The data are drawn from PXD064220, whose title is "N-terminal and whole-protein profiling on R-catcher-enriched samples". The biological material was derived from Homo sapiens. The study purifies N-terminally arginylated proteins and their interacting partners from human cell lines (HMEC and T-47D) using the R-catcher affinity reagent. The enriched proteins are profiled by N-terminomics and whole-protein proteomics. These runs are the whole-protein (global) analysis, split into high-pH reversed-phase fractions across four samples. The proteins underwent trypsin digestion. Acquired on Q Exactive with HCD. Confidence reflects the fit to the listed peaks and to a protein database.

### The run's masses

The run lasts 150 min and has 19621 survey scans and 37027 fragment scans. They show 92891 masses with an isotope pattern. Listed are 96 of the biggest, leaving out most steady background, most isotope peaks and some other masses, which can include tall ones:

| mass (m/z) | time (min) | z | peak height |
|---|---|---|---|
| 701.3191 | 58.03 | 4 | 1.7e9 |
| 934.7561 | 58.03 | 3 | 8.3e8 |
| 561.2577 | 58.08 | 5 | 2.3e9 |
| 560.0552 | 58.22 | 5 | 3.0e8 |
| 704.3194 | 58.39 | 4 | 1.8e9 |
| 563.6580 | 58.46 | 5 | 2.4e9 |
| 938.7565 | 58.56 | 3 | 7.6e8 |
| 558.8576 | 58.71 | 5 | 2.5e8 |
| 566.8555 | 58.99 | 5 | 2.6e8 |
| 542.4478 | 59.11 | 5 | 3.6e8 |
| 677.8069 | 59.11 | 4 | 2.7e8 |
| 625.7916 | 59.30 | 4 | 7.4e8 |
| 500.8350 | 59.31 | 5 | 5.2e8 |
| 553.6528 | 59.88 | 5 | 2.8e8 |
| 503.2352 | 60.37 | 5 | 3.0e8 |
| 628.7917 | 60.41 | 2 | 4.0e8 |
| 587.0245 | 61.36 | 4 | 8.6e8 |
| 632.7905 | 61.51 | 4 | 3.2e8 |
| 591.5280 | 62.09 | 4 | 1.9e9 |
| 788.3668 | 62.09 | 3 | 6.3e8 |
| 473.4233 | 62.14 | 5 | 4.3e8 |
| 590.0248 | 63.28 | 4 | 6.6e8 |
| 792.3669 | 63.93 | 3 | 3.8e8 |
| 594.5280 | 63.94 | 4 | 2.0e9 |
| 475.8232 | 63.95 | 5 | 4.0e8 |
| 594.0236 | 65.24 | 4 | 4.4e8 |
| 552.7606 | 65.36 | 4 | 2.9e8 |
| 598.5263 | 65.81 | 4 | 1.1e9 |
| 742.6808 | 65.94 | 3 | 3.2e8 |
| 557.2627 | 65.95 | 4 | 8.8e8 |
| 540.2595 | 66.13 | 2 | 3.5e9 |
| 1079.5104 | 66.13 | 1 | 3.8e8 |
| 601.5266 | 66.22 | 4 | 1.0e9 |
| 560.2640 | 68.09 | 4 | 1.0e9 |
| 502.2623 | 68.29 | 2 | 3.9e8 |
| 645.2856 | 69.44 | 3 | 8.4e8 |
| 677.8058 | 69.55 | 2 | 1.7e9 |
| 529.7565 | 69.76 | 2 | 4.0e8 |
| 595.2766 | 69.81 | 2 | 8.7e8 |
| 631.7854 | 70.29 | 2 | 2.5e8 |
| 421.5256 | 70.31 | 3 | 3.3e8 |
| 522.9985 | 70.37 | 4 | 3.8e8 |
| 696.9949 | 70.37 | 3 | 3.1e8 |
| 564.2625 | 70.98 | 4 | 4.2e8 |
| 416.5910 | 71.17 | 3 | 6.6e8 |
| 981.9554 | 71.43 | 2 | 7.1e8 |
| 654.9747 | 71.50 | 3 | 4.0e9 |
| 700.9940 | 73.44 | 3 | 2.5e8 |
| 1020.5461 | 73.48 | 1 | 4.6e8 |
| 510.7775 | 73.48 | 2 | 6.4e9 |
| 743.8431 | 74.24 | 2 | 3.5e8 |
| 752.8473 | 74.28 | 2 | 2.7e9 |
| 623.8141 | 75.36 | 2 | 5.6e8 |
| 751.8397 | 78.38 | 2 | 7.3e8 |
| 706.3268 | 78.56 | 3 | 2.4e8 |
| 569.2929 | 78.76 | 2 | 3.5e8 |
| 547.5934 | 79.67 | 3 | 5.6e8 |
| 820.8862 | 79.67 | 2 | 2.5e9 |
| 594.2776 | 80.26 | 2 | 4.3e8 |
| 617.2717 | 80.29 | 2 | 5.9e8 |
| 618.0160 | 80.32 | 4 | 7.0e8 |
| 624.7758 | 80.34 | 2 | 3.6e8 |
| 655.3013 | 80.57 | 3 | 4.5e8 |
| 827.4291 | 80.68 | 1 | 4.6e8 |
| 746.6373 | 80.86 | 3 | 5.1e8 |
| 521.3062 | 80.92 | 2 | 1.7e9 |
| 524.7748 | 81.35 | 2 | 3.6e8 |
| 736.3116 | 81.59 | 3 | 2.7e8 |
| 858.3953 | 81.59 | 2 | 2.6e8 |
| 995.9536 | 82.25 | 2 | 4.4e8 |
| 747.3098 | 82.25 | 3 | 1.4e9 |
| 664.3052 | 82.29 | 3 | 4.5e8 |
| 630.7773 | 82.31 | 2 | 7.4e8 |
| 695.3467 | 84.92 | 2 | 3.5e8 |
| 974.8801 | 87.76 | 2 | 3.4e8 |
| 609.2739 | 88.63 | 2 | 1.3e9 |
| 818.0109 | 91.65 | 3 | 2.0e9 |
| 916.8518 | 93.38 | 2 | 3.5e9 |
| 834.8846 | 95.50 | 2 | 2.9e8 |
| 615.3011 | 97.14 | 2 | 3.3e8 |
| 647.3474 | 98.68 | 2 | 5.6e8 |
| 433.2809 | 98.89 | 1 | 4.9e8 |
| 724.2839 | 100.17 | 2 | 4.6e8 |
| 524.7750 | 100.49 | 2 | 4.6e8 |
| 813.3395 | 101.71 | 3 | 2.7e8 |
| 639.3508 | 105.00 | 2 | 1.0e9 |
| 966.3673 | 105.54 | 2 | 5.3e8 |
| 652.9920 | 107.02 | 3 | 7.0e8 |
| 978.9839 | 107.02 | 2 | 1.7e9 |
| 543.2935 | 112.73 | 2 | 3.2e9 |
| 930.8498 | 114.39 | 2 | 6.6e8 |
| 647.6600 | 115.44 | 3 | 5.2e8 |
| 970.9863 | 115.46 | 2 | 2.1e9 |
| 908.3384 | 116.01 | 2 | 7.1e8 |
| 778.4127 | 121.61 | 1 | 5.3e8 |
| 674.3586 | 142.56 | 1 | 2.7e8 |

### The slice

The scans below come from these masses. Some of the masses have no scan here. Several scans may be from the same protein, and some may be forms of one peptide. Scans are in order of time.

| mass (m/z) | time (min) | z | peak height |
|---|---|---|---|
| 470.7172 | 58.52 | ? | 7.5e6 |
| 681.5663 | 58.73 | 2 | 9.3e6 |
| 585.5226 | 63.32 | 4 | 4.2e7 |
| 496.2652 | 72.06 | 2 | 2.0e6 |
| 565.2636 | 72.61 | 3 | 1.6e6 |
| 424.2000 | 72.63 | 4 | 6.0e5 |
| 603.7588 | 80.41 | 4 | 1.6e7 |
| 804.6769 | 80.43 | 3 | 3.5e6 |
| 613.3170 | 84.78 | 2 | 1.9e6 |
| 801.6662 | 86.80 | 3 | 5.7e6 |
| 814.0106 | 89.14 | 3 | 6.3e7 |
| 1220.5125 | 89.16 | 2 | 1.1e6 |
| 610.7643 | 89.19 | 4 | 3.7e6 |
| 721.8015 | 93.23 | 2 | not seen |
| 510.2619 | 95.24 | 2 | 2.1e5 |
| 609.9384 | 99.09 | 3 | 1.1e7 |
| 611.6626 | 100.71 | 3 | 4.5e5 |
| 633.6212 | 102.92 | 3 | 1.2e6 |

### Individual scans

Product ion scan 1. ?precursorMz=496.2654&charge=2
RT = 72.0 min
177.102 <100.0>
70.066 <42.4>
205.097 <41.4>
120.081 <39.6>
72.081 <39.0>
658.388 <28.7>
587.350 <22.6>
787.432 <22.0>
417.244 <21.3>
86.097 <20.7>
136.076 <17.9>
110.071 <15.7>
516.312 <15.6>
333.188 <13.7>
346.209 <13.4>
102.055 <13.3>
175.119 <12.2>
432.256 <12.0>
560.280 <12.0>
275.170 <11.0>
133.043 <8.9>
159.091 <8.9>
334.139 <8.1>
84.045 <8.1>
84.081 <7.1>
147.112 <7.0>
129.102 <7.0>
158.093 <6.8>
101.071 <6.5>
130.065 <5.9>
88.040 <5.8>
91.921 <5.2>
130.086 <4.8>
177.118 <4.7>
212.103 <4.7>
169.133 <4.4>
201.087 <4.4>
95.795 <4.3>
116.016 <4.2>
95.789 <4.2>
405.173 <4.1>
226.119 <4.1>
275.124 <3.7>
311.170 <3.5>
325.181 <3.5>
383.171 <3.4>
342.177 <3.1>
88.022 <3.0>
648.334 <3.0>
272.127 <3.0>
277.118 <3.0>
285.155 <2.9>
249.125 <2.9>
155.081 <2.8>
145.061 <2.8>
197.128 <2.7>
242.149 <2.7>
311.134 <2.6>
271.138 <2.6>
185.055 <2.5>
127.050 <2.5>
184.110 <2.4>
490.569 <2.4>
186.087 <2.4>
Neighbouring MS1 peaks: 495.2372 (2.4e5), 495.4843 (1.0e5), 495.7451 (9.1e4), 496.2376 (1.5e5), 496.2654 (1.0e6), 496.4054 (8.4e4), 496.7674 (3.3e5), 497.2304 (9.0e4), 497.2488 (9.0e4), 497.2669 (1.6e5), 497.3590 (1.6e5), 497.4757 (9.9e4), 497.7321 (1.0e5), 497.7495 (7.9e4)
Plausible peptides:
1) GFEAAVAAGAK | very high, 99%
Assigned peaks:
| m/z | ion |
|---|---|
| 72.081 | imm. V |
| 84.045 | imm. E-H2O |
| 84.081 | imm. K-NH3 |
| 102.055 | imm. E |
| 120.081 | imm. F |
| 129.102 | y1-H2O |
| 130.086 | y1-NH3 |
| 147.112 | y1 |
| 177.102 | a2 |
| 201.087 | int(EA) |
| 205.097 | b2 |
| 242.149 | int(AAV) |
| 249.125 | int(FE-CO) |
| 271.138 | int(AAGA) |
| 275.170 | y3 |
| 277.118 | int(FE) |
| 334.139 | b3 |
| 346.209 | y4 |
| 405.173 | b4 |
| 417.244 | y5 |
| 516.312 | y6 |
| 587.350 | y7 |
| 658.388 | y8 |
| 787.432 | y9 |

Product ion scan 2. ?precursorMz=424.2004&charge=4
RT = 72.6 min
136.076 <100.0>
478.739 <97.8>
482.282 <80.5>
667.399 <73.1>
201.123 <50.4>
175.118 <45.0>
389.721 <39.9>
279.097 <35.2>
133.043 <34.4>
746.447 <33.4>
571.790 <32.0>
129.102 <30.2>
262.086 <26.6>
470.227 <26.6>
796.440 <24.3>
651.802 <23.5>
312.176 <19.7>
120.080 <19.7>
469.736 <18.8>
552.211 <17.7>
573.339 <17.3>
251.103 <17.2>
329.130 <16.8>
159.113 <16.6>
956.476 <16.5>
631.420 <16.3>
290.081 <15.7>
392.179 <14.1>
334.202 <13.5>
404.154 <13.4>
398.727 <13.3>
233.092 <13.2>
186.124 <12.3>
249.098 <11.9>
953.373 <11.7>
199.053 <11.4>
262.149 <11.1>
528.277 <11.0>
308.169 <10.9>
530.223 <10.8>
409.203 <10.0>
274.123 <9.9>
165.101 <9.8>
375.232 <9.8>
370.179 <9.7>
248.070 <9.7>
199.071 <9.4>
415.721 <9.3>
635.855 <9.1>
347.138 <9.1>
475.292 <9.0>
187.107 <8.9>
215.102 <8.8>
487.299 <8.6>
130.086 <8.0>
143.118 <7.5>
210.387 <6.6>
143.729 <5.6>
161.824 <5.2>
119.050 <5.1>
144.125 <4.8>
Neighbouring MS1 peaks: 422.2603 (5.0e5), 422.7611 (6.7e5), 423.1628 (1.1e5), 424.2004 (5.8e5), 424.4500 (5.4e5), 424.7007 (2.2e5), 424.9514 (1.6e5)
Plausible peptides:
1) YDLC[Carbamidomethyl]SVC[Carbamidomethyl]EGKGLHR | very high, 99%
Assigned peaks:
| m/z | ion |
|---|---|
| 133.043 | imm. C(cam) |
| 136.076 | imm. Y |
| 159.113 | int(SV-CO) |
| 175.118 | y1 |
| 186.124 | int(GK) |
| 187.107 | int(SV) |
| 248.070 | int(C[Carbamidomethyl]S) |
| 251.103 | a2 |
| 262.086 | int(C[Carbamidomethyl]E-CO) |
| 274.123 | int(LC[Carbamidomethyl]) |
| 279.097 | b2 |
| 290.081 | int(C[Carbamidomethyl]E) |
| 308.169 | int(GLH) |
| 312.176 | y2 |
| 329.130 | int(C[Carbamidomethyl]SV-H2O) |
| 334.202 | y6++ |
| 347.138 | int(C[Carbamidomethyl]SV) |
| 389.721 | y7-H2O++ |
| 392.179 | b3 |
| 398.727 | y7++ |
| 469.736 | y8-H2O++ |
| 470.227 | y8-NH3++ |
| 478.739 | y8++ |
| 482.282 | y4 |
| 528.277 | y9++ |
| 552.211 | b4 |
| 571.790 | y10++ |
| 651.802 | y11++ |
| 667.399 | y6 |
| 796.440 | y7 |
| 956.476 | y8 |

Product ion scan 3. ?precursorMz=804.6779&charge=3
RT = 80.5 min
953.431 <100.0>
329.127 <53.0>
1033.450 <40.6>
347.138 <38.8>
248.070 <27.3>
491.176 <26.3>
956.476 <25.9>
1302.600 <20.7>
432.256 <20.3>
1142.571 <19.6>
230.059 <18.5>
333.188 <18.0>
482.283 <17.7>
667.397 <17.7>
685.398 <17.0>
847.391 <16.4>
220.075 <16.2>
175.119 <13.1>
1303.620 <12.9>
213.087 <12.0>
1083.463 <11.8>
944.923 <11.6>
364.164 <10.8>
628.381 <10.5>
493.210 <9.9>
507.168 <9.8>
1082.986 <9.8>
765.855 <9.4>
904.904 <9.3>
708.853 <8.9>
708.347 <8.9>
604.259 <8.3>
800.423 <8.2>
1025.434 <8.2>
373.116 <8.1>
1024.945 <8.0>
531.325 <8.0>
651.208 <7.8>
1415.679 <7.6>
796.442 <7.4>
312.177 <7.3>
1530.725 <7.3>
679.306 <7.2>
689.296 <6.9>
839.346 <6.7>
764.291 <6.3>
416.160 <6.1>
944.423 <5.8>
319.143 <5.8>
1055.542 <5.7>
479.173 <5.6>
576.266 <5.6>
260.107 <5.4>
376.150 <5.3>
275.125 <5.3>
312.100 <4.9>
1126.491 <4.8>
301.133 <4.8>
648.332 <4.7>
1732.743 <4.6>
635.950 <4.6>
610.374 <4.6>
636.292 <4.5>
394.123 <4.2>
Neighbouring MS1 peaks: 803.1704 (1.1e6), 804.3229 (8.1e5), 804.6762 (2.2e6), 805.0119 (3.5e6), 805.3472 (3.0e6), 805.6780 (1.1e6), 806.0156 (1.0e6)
Compared with scan 2, the neutral mass is about 718.24 Da heavier. Recurring here: that scan's y1, y2, y4, y6, y7 and y8.
Plausible peptides:
1) C[Carbamidomethyl]SVC[Carbamidomethyl]PDYDLC[Carbamidomethyl]SVC[Carbamidomethyl]EGKGLHR | very high, 99%
Assigned peaks:
| m/z | ion |
|---|---|
| 175.119 | y1 |
| 213.087 | int(PD) |
| 220.075 | a2 |
| 230.059 | b2-H2O |
| 248.070 | b2 |
| 260.107 | int(VC[Carbamidomethyl]) |
| 312.177 | y2 |
| 319.143 | a3 |
| 329.127 | b3-H2O |
| 347.138 | b3 |
| 373.116 | int(C[Carbamidomethyl]PD) |
| 376.150 | int(PDY) |
| 394.123 | int(DYD) |
| 479.173 | a4 |
| 482.283 | y4 |
| 491.176 | int(PDYD) |
| 507.168 | b4 |
| 604.259 | int(PDYDL) |
| 610.374 | y5 |
| 667.397 | y6 |
| 689.296 | y17+++ |
| 708.347 | y12++ |
| 708.853 | y12++ isotope |
| 764.291 | int(PDYDLC[Carbamidomethyl]) |
| 765.855 | y13++ |
| 796.442 | y7 |
| 847.391 | y14++ |
| 904.904 | y15++ |
| 944.423 | y16-H2O++ |
| 944.923 | y16-NH3++ |
| 953.431 | y16++ |
| 956.476 | y8 |
| 1033.450 | y17++ |
| 1055.542 | y9 |
| 1082.986 | y18++ |
| 1126.491 | y19++ |
| 1142.571 | y10 |
| 1302.600 | y11 |
| 1415.679 | y12 |
| 1530.725 | y13 |

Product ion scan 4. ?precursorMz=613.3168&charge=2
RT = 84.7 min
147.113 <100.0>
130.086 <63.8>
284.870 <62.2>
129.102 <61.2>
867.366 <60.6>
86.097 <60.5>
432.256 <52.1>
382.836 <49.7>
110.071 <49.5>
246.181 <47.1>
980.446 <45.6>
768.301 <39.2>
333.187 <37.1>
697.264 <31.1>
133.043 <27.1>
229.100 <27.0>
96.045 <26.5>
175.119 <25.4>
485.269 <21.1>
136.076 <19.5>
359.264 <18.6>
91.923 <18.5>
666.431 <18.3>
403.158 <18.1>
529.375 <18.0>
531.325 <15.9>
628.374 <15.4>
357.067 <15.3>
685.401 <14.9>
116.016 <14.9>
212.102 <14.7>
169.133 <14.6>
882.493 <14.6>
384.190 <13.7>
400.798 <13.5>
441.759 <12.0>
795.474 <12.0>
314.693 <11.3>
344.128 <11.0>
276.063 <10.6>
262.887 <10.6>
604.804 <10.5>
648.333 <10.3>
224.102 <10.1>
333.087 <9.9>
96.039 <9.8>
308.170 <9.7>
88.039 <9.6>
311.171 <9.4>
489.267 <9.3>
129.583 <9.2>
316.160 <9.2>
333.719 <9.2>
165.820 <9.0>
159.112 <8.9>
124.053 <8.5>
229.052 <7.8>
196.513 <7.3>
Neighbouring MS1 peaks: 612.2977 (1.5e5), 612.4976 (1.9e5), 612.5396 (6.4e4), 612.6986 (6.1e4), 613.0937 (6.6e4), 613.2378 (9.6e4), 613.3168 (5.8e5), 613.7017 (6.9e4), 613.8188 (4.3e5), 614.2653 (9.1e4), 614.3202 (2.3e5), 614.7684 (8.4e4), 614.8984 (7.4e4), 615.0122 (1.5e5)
Plausible peptides:
1) C[Pyro-carbamidomethyl]LSSEHAVIVK | moderate, 75%
Assigned peaks:
| m/z | ion |
|---|---|
| 86.097 | imm. L/I |
| 110.071 | imm. H |
| 116.016 | a1 |
| 129.102 | y1-H2O |
| 130.086 | y1-NH3 |
| 147.113 | y1 |
| 229.100 | a2 |
| 246.181 | y2 |
| 308.170 | int(HAV) |
| 333.719 | y6++ |
| 344.128 | b3 |
| 359.264 | y3 |
| 441.759 | y8++ |
| 485.269 | y9++ |
| 529.375 | y5 |
| 604.804 | precursor-NH3++ |
| 666.431 | y6 |
| 697.264 | b6 |
| 768.301 | b7 |
| 795.474 | y7 |
| 867.366 | b8 |
| 882.493 | y8 |
| 980.446 | b9 |

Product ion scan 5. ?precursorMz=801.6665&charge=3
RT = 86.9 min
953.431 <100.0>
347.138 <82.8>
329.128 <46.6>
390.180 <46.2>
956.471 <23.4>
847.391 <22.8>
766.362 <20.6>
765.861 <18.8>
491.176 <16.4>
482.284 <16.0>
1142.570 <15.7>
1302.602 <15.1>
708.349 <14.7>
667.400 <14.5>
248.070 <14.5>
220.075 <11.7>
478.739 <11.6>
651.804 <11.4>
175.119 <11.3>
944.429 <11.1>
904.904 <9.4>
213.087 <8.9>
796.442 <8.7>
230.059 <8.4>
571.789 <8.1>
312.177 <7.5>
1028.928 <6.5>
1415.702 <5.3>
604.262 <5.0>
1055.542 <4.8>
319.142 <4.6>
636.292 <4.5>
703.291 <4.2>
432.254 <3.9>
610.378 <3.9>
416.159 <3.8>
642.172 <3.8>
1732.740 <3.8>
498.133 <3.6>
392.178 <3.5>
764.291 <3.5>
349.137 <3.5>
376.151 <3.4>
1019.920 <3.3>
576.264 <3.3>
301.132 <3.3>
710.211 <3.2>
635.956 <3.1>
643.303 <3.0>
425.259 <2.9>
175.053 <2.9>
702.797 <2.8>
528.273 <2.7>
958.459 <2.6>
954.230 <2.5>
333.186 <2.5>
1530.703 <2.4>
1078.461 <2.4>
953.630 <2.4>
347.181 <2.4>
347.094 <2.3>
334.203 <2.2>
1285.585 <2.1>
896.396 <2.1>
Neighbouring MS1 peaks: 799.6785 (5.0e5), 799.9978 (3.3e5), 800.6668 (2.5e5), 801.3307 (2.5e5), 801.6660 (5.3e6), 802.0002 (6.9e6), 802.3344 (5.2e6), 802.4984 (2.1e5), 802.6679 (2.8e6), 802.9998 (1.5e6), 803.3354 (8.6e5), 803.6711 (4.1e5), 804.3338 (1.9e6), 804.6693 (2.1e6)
Compared with scan 3, the neutral mass is about 9.03 Da lighter. The peaks in common include scan 3's y10, y11, y12++, y13, y13++, y14++, y15++ and y16++. Shifted by that mass, divided by the ion's charge: that scan's b4 to 498.133, y17++ to 1028.928, y18++ to 1078.461.
Plausible peptides:
1) C[Carbamidomethyl]SVC[Trioxidation]PDYDLC[Carbamidomethyl]SVC[Carbamidomethyl]EGKGLHR | high, 90%
Assigned peaks:
| m/z | ion |
|---|---|
| 175.119 | y1 |
| 213.087 | int(PD) |
| 220.075 | a2 |
| 230.059 | b2-H2O |
| 248.070 | b2 |
| 312.177 | y2 |
| 319.142 | a3 |
| 329.128 | b3-H2O |
| 334.203 | y6++ |
| 347.138 | b3 |
| 376.151 | int(PDY) |
| 392.178 | int(YDL) |
| 425.259 | y3 |
| 478.739 | y8++ |
| 482.284 | y4 |
| 491.176 | int(PDYD) |
| 498.133 | b4 |
| 528.273 | y9++ |
| 571.789 | y10++ |
| 604.262 | int(PDYDL) |
| 610.378 | y5 |
| 651.804 | y11++ |
| 667.400 | y6 |
| 708.349 | y12++ |
| 710.211 | b6 |
| 764.291 | int(PDYDLC[Carbamidomethyl]) |
| 765.861 | y13++ |
| 766.362 | y13++ isotope |
| 796.442 | y7 |
| 847.391 | y14++ |
| 896.396 | y15-NH3++ |
| 904.904 | y15++ |
| 944.429 | y16-H2O++ |
| 953.431 | y16++ |
| 956.471 | y8 |
| 1019.920 | y17-H2O++ |
| 1028.928 | y17++ |
| 1055.542 | y9 |
| 1078.461 | y18++ |
| 1142.570 | y10 |
| 1285.585 | y11-NH3 |
| 1302.602 | y11 |
| 1530.703 | y13 |

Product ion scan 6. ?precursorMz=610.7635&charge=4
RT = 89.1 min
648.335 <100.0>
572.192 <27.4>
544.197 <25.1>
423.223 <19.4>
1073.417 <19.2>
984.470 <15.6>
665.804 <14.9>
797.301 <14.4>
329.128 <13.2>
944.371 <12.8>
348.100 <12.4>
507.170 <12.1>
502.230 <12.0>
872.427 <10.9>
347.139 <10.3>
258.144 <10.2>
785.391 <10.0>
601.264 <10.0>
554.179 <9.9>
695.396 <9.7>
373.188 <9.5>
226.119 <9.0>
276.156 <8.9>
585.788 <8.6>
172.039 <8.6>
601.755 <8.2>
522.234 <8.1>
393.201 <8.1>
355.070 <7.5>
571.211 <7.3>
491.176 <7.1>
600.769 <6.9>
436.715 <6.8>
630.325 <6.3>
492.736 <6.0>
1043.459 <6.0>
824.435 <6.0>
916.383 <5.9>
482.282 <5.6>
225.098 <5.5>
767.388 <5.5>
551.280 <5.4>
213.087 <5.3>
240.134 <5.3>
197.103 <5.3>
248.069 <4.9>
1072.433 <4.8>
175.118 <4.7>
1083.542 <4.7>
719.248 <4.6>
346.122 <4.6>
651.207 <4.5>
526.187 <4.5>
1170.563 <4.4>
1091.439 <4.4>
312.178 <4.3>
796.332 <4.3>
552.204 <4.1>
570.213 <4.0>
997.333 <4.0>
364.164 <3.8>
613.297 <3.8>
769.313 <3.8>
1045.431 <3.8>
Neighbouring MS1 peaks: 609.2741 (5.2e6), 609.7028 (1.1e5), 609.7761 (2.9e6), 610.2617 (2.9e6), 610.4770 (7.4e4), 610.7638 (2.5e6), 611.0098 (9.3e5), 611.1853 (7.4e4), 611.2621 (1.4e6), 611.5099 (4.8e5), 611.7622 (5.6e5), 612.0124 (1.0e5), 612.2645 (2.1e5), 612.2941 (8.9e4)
Relative to scan 3, the neutral mass is about 28.01 Da heavier. The peaks in common include scan 3's b2, b3, b4, y1, y2 and y4. Shifted by that mass: that scan's y6 to 695.396, y8 to 984.470, y9 to 1083.542, y10 to 1170.563.
Plausible peptides:
1) C[Carbamidomethyl]SVC[Carbamidomethyl]PDYDLC[Carbamidomethyl]SVC[Carbamidomethyl]EGK[Formyl]GLHR | high, 90%
Assigned peaks:
| m/z | ion |
|---|---|
| 175.118 | y1 |
| 248.069 | b2 |
| 312.178 | y2 |
| 329.128 | b3-H2O |
| 347.139 | b3 |
| 482.282 | y4 |
| 491.176 | int(PDYD) |
| 492.736 | y8++ |
| 507.170 | b4 |
| 585.788 | y10++ |
| 665.804 | y11++ |
| 695.396 | y6 |
| 719.248 | b6 |
| 824.435 | y7 |
| 984.470 | y8 |
| 997.333 | b8 |
| 1083.542 | y9 |
| 1170.563 | y10 |

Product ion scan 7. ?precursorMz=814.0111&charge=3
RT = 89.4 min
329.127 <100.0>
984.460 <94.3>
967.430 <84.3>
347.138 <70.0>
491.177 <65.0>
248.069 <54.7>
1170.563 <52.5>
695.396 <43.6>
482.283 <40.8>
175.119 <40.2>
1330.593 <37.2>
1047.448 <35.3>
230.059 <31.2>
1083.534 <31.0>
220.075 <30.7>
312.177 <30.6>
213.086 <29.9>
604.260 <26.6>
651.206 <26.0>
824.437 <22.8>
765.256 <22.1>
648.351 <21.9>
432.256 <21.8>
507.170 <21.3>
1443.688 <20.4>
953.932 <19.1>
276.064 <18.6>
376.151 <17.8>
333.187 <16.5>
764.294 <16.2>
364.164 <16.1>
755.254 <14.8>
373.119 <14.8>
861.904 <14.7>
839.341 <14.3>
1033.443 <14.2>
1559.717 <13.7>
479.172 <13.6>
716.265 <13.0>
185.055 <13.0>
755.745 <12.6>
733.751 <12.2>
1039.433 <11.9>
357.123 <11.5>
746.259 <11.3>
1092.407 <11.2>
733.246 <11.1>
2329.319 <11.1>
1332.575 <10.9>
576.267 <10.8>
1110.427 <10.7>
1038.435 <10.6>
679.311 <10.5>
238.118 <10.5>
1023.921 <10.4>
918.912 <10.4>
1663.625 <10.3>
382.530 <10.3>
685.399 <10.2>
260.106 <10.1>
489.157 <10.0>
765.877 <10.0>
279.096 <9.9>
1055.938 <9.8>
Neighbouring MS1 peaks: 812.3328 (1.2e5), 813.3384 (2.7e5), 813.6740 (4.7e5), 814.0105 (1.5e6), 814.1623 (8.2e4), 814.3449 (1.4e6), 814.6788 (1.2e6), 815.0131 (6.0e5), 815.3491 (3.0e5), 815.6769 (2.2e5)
The same neutral mass as scan 6, in a different charge state and at about the same time. The peaks in common include scan 6's y1, y2, y4, y6, y7, y8, y9 and y10.
Plausible peptides:
1) C[Carbamidomethyl]SVC[Carbamidomethyl]PDYDLC[Carbamidomethyl]SVC[Carbamidomethyl]EGK[Formyl]GLHR | high, 90%
Assigned peaks:
| m/z | ion |
|---|---|
| 175.119 | y1 |
| 213.086 | int(PD) |
| 220.075 | a2 |
| 230.059 | b2-H2O |
| 248.069 | b2 |
| 260.106 | int(VC[Carbamidomethyl]) |
| 279.096 | int(DY) |
| 312.177 | y2 |
| 329.127 | b3-H2O |
| 347.138 | b3 |
| 373.119 | int(C[Carbamidomethyl]PD) |
| 376.151 | int(PDY) |
| 479.172 | a4 |
| 482.283 | y4 |
| 489.157 | b4-H2O |
| 491.177 | int(PDYD) |
| 507.170 | b4 |
| 604.260 | int(PDYDL) |
| 695.396 | y6 |
| 764.294 | int(PDYDLC[Carbamidomethyl]) |
| 824.437 | y7 |
| 918.912 | y15++ |
| 967.430 | y16++ |
| 984.460 | y8 |
| 1038.435 | y17-H2O++ |
| 1047.448 | y17++ |
| 1083.534 | y9 |
| 1092.407 | b9-H2O |
| 1110.427 | b9 |
| 1170.563 | y10 |
| 1330.593 | y11 |
| 1443.688 | y12 |

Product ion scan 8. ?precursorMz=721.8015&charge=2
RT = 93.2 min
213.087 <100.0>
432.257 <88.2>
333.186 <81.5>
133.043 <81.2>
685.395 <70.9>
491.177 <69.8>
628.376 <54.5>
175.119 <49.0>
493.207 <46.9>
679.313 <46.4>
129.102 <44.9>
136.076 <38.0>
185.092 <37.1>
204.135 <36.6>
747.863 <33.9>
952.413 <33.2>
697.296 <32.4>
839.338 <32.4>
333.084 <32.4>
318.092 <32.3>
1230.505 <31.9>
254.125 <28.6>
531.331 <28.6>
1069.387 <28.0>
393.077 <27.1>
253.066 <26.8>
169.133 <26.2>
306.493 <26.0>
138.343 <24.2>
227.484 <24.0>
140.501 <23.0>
Plausible peptides:
1) PDYDLC[Carbamidomethyl]SVC[Carbamidomethyl]EGK | very high, 99%
Assigned peaks:
| m/z | ion |
|---|---|
| 129.102 | y1-H2O |
| 133.043 | imm. C(cam) |
| 136.076 | imm. Y |
| 185.092 | a2 |
| 204.135 | y2 |
| 213.087 | b2 |
| 491.177 | b4 |
| 493.207 | y4 |
| 679.313 | y6 |
| 839.338 | y7 |
| 952.413 | y8 |
| 1230.505 | y10 |

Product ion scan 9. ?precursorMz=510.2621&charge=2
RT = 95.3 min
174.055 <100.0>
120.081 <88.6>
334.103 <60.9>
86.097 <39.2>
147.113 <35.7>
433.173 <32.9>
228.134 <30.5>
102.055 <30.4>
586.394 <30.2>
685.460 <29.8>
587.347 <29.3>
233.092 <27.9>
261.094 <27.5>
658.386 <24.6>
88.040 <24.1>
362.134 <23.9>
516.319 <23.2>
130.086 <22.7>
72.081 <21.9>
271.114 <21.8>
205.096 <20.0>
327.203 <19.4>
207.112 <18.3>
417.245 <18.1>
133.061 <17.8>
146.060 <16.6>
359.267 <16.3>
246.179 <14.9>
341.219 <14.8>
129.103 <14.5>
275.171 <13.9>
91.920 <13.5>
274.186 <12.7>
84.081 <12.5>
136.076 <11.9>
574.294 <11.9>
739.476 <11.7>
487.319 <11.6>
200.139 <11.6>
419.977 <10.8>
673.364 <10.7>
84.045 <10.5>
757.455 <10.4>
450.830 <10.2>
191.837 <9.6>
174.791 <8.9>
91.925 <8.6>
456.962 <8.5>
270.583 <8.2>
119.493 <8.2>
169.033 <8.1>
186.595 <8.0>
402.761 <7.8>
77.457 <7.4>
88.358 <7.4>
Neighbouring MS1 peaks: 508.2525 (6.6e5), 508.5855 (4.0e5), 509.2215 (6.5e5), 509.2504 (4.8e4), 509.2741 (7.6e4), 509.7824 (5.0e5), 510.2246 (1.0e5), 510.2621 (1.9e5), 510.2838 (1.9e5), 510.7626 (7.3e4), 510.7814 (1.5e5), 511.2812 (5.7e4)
Compared with scan 1, the neutral mass is about 27.99 Da heavier. Shared peaks include scan 1's y1, y3, y5, y6, y7 and y8. Shifted by that mass: scan 1's b2 to 233.092, b3 to 362.134, b4 to 433.173.
Plausible peptides:
1) [Formyl]-GFEAAVAAGAK | high, 90%
Assigned peaks:
| m/z | ion |
|---|---|
| 72.081 | imm. V |
| 84.045 | imm. E-H2O |
| 84.081 | imm. K-NH3 |
| 102.055 | imm. E |
| 120.081 | imm. F |
| 129.103 | y1-H2O |
| 130.086 | y1-NH3 |
| 147.113 | y1 |
| 200.139 | y2-H2O |
| 205.096 | a2 |
| 233.092 | b2 |
| 275.171 | y3 |
| 362.134 | b3 |
| 417.245 | y5 |
| 433.173 | b4 |
| 516.319 | y6 |
| 587.347 | y7 |
| 658.386 | y8 |

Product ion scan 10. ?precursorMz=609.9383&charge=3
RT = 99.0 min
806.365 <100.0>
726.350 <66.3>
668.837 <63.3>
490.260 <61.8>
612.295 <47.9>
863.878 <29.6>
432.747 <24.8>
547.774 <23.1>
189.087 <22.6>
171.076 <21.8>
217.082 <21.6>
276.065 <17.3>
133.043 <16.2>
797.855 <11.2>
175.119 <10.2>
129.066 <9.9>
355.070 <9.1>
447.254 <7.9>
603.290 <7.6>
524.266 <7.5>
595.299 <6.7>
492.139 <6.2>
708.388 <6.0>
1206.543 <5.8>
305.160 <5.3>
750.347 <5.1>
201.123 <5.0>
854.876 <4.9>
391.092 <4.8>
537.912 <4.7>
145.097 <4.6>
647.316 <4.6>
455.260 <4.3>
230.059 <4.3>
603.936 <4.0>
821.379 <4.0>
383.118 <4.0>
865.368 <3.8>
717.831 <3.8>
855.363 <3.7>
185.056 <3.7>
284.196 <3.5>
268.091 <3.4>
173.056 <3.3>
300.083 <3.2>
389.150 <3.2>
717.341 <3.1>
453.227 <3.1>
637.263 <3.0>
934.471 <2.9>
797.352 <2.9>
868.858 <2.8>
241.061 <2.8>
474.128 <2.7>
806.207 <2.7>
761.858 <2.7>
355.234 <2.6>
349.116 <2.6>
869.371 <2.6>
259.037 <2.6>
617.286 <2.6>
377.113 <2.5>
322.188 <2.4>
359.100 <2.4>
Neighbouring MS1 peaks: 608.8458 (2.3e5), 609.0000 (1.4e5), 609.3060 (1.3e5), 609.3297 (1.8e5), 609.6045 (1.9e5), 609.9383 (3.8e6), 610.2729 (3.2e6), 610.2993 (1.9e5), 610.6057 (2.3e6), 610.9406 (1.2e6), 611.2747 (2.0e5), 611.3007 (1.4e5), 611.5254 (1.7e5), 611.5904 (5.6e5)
Plausible peptides:
1) TDC[Carbamidomethyl]DIEDDRLAAMFR | very high, 99%
Assigned peaks:
| m/z | ion |
|---|---|
| 133.043 | imm. C(cam) |
| 175.119 | y1 |
| 189.087 | a2 |
| 217.082 | b2 |
| 276.065 | int(DC[Carbamidomethyl]) |
| 305.160 | y2-NH3 |
| 322.188 | y2 |
| 349.116 | a3 |
| 359.100 | b3-H2O |
| 377.113 | b3 |
| 389.150 | int(C[Carbamidomethyl]DI) |
| 391.092 | int(DC[Carbamidomethyl]D) |
| 432.747 | y7++ |
| 453.227 | y3 |
| 474.128 | b4-H2O |
| 490.260 | y8++ |
| 492.139 | b4 |
| 524.266 | y4 |
| 537.912 | y13+++ |
| 547.774 | y9++ |
| 595.299 | y5 |
| 603.290 | y10-H2O++ |
| 603.936 | precursor-H2O+++ |
| 612.295 | y10++ |
| 668.837 | y11++ |
| 708.388 | y6 |
| 717.341 | y12-H2O++ |
| 717.831 | y12-NH3++ |
| 726.350 | y12++ |
| 797.855 | y13-NH3++ |
| 806.365 | y13++ |
| 854.876 | y14-H2O++ |
| 855.363 | y14-NH3++ |
| 863.878 | y14++ |

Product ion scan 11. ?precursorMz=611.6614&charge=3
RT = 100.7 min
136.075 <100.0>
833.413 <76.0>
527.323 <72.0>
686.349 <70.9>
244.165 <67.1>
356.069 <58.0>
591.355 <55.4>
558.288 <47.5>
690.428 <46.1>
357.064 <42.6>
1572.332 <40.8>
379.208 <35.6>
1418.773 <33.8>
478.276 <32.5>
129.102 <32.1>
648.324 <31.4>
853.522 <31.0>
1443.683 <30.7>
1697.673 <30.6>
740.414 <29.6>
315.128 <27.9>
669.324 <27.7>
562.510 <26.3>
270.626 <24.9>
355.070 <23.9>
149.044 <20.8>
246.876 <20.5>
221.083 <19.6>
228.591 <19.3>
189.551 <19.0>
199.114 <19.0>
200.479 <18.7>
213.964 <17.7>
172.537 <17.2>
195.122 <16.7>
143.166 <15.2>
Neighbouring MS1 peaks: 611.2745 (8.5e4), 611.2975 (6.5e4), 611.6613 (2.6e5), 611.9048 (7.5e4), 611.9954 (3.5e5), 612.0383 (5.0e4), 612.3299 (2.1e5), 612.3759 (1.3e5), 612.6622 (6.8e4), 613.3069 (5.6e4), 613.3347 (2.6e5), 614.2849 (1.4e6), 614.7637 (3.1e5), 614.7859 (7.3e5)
Plausible peptides:
1) LQHVLVYFFQNEAPK | very high, 99%
Assigned peaks:
| m/z | ion |
|---|---|
| 129.102 | y1-H2O |
| 136.075 | imm. Y |
| 244.165 | y2 |
| 315.128 | int(NEA) |
| 379.208 | b3 |
| 478.276 | b4 |
| 558.288 | y5 |
| 591.355 | b5 |
| 669.324 | y6-NH3 |
| 686.349 | y6 |
| 690.428 | b6 |
| 833.413 | y7 |

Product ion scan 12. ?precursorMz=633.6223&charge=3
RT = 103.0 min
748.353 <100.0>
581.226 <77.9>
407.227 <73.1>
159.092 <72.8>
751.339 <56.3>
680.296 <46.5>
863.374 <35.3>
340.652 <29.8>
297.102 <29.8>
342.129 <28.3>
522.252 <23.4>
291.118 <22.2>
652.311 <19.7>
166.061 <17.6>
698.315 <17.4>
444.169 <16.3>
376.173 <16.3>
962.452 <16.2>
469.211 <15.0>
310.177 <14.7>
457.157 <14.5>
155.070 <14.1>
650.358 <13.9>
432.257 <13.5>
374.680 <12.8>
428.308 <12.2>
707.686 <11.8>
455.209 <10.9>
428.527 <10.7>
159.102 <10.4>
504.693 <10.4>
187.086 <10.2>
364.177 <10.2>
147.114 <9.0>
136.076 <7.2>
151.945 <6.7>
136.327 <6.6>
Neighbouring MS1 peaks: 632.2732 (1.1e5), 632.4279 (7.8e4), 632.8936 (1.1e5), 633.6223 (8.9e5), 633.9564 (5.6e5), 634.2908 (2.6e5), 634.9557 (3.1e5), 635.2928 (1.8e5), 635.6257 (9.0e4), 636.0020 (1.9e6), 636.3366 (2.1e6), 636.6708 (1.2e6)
Plausible peptides:
1) [Formyl]-HMFHVAWVDPEDPYK | high, 90%
Assigned peaks:
| m/z | ion |
|---|---|
| 136.076 | imm. Y |
| 147.114 | y1 |
| 159.092 | imm. W |
| 166.061 | b1 |
| 291.118 | b4++ |
| 297.102 | b2 |
| 310.177 | y2 |
| 340.652 | b5++ |
| 342.129 | int(DPE) |
| 374.680 | y6++ |
| 376.173 | b6++ |
| 407.227 | y3 |
| 444.169 | b3 |
| 457.157 | int(DPED) |
| 469.211 | b7++ |
| 522.252 | y4 |
| 581.226 | b4 |
| 680.296 | b5 |
| 748.353 | y6 |
| 751.339 | b6 |
| 863.374 | y7 |
| 962.452 | y8 |

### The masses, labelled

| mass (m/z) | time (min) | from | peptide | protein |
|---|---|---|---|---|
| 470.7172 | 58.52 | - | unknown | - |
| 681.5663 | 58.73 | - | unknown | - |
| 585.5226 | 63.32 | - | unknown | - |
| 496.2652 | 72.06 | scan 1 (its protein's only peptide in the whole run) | GFEAAVAAGAK | HMGCL (rests on one peptide) |
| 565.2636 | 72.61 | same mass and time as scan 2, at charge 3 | YDLC[Carbamidomethyl]SVC[Carbamidomethyl]EGKGLHR | SQSTM1 |
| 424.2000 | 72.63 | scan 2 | YDLC[Carbamidomethyl]SVC[Carbamidomethyl]EGKGLHR | SQSTM1 |
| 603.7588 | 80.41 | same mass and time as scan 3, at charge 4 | C[Carbamidomethyl]SVC[Carbamidomethyl]PDYDLC[Carbamidomethyl]SVC[Carbamidomethyl]EGKGLHR | SQSTM1 |
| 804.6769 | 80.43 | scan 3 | C[Carbamidomethyl]SVC[Carbamidomethyl]PDYDLC[Carbamidomethyl]SVC[Carbamidomethyl]EGKGLHR | SQSTM1 |
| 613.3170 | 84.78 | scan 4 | C[Pyro-carbamidomethyl]LSSEHAVIVK (uncertain) | USP28, if the peptide is right |
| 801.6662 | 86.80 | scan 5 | C[Carbamidomethyl]SVC[Trioxidation]PDYDLC[Carbamidomethyl]SVC[Carbamidomethyl]EGKGLHR | SQSTM1 |
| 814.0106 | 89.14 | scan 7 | C[Carbamidomethyl]SVC[Carbamidomethyl]PDYDLC[Carbamidomethyl]SVC[Carbamidomethyl]EGK[Formyl]GLHR | SQSTM1 |
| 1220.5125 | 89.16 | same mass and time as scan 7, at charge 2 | C[Carbamidomethyl]SVC[Carbamidomethyl]PDYDLC[Carbamidomethyl]SVC[Carbamidomethyl]EGK[Formyl]GLHR | SQSTM1 |
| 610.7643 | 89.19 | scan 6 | C[Carbamidomethyl]SVC[Carbamidomethyl]PDYDLC[Carbamidomethyl]SVC[Carbamidomethyl]EGK[Formyl]GLHR | SQSTM1 |
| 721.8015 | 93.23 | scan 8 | PDYDLC[Carbamidomethyl]SVC[Carbamidomethyl]EGK | SQSTM1 |
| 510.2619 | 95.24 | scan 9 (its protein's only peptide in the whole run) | [Formyl]-GFEAAVAAGAK | HMGCL (rests on one peptide) |
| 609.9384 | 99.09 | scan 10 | TDC[Carbamidomethyl]DIEDDRLAAMFR | ACACA |
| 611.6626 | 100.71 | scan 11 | LQHVLVYFFQNEAPK | USP28 |
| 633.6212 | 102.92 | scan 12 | [Formyl]-HMFHVAWVDPEDPYK | ACACA |

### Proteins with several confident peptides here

- Scans 2, 3, 5, 6, 7 and 8: 3 peptides of Sequestosome-1 (SQSTM1, Q13501). These scans cover residues 142-161 of its 440 residues.
- Scans 10 and 12: 2 peptides of Acetyl-CoA carboxylase 1 (ACACA, Q13085). These scans cover residues 1295-1309 and 1732-1746 of its 2346 residues.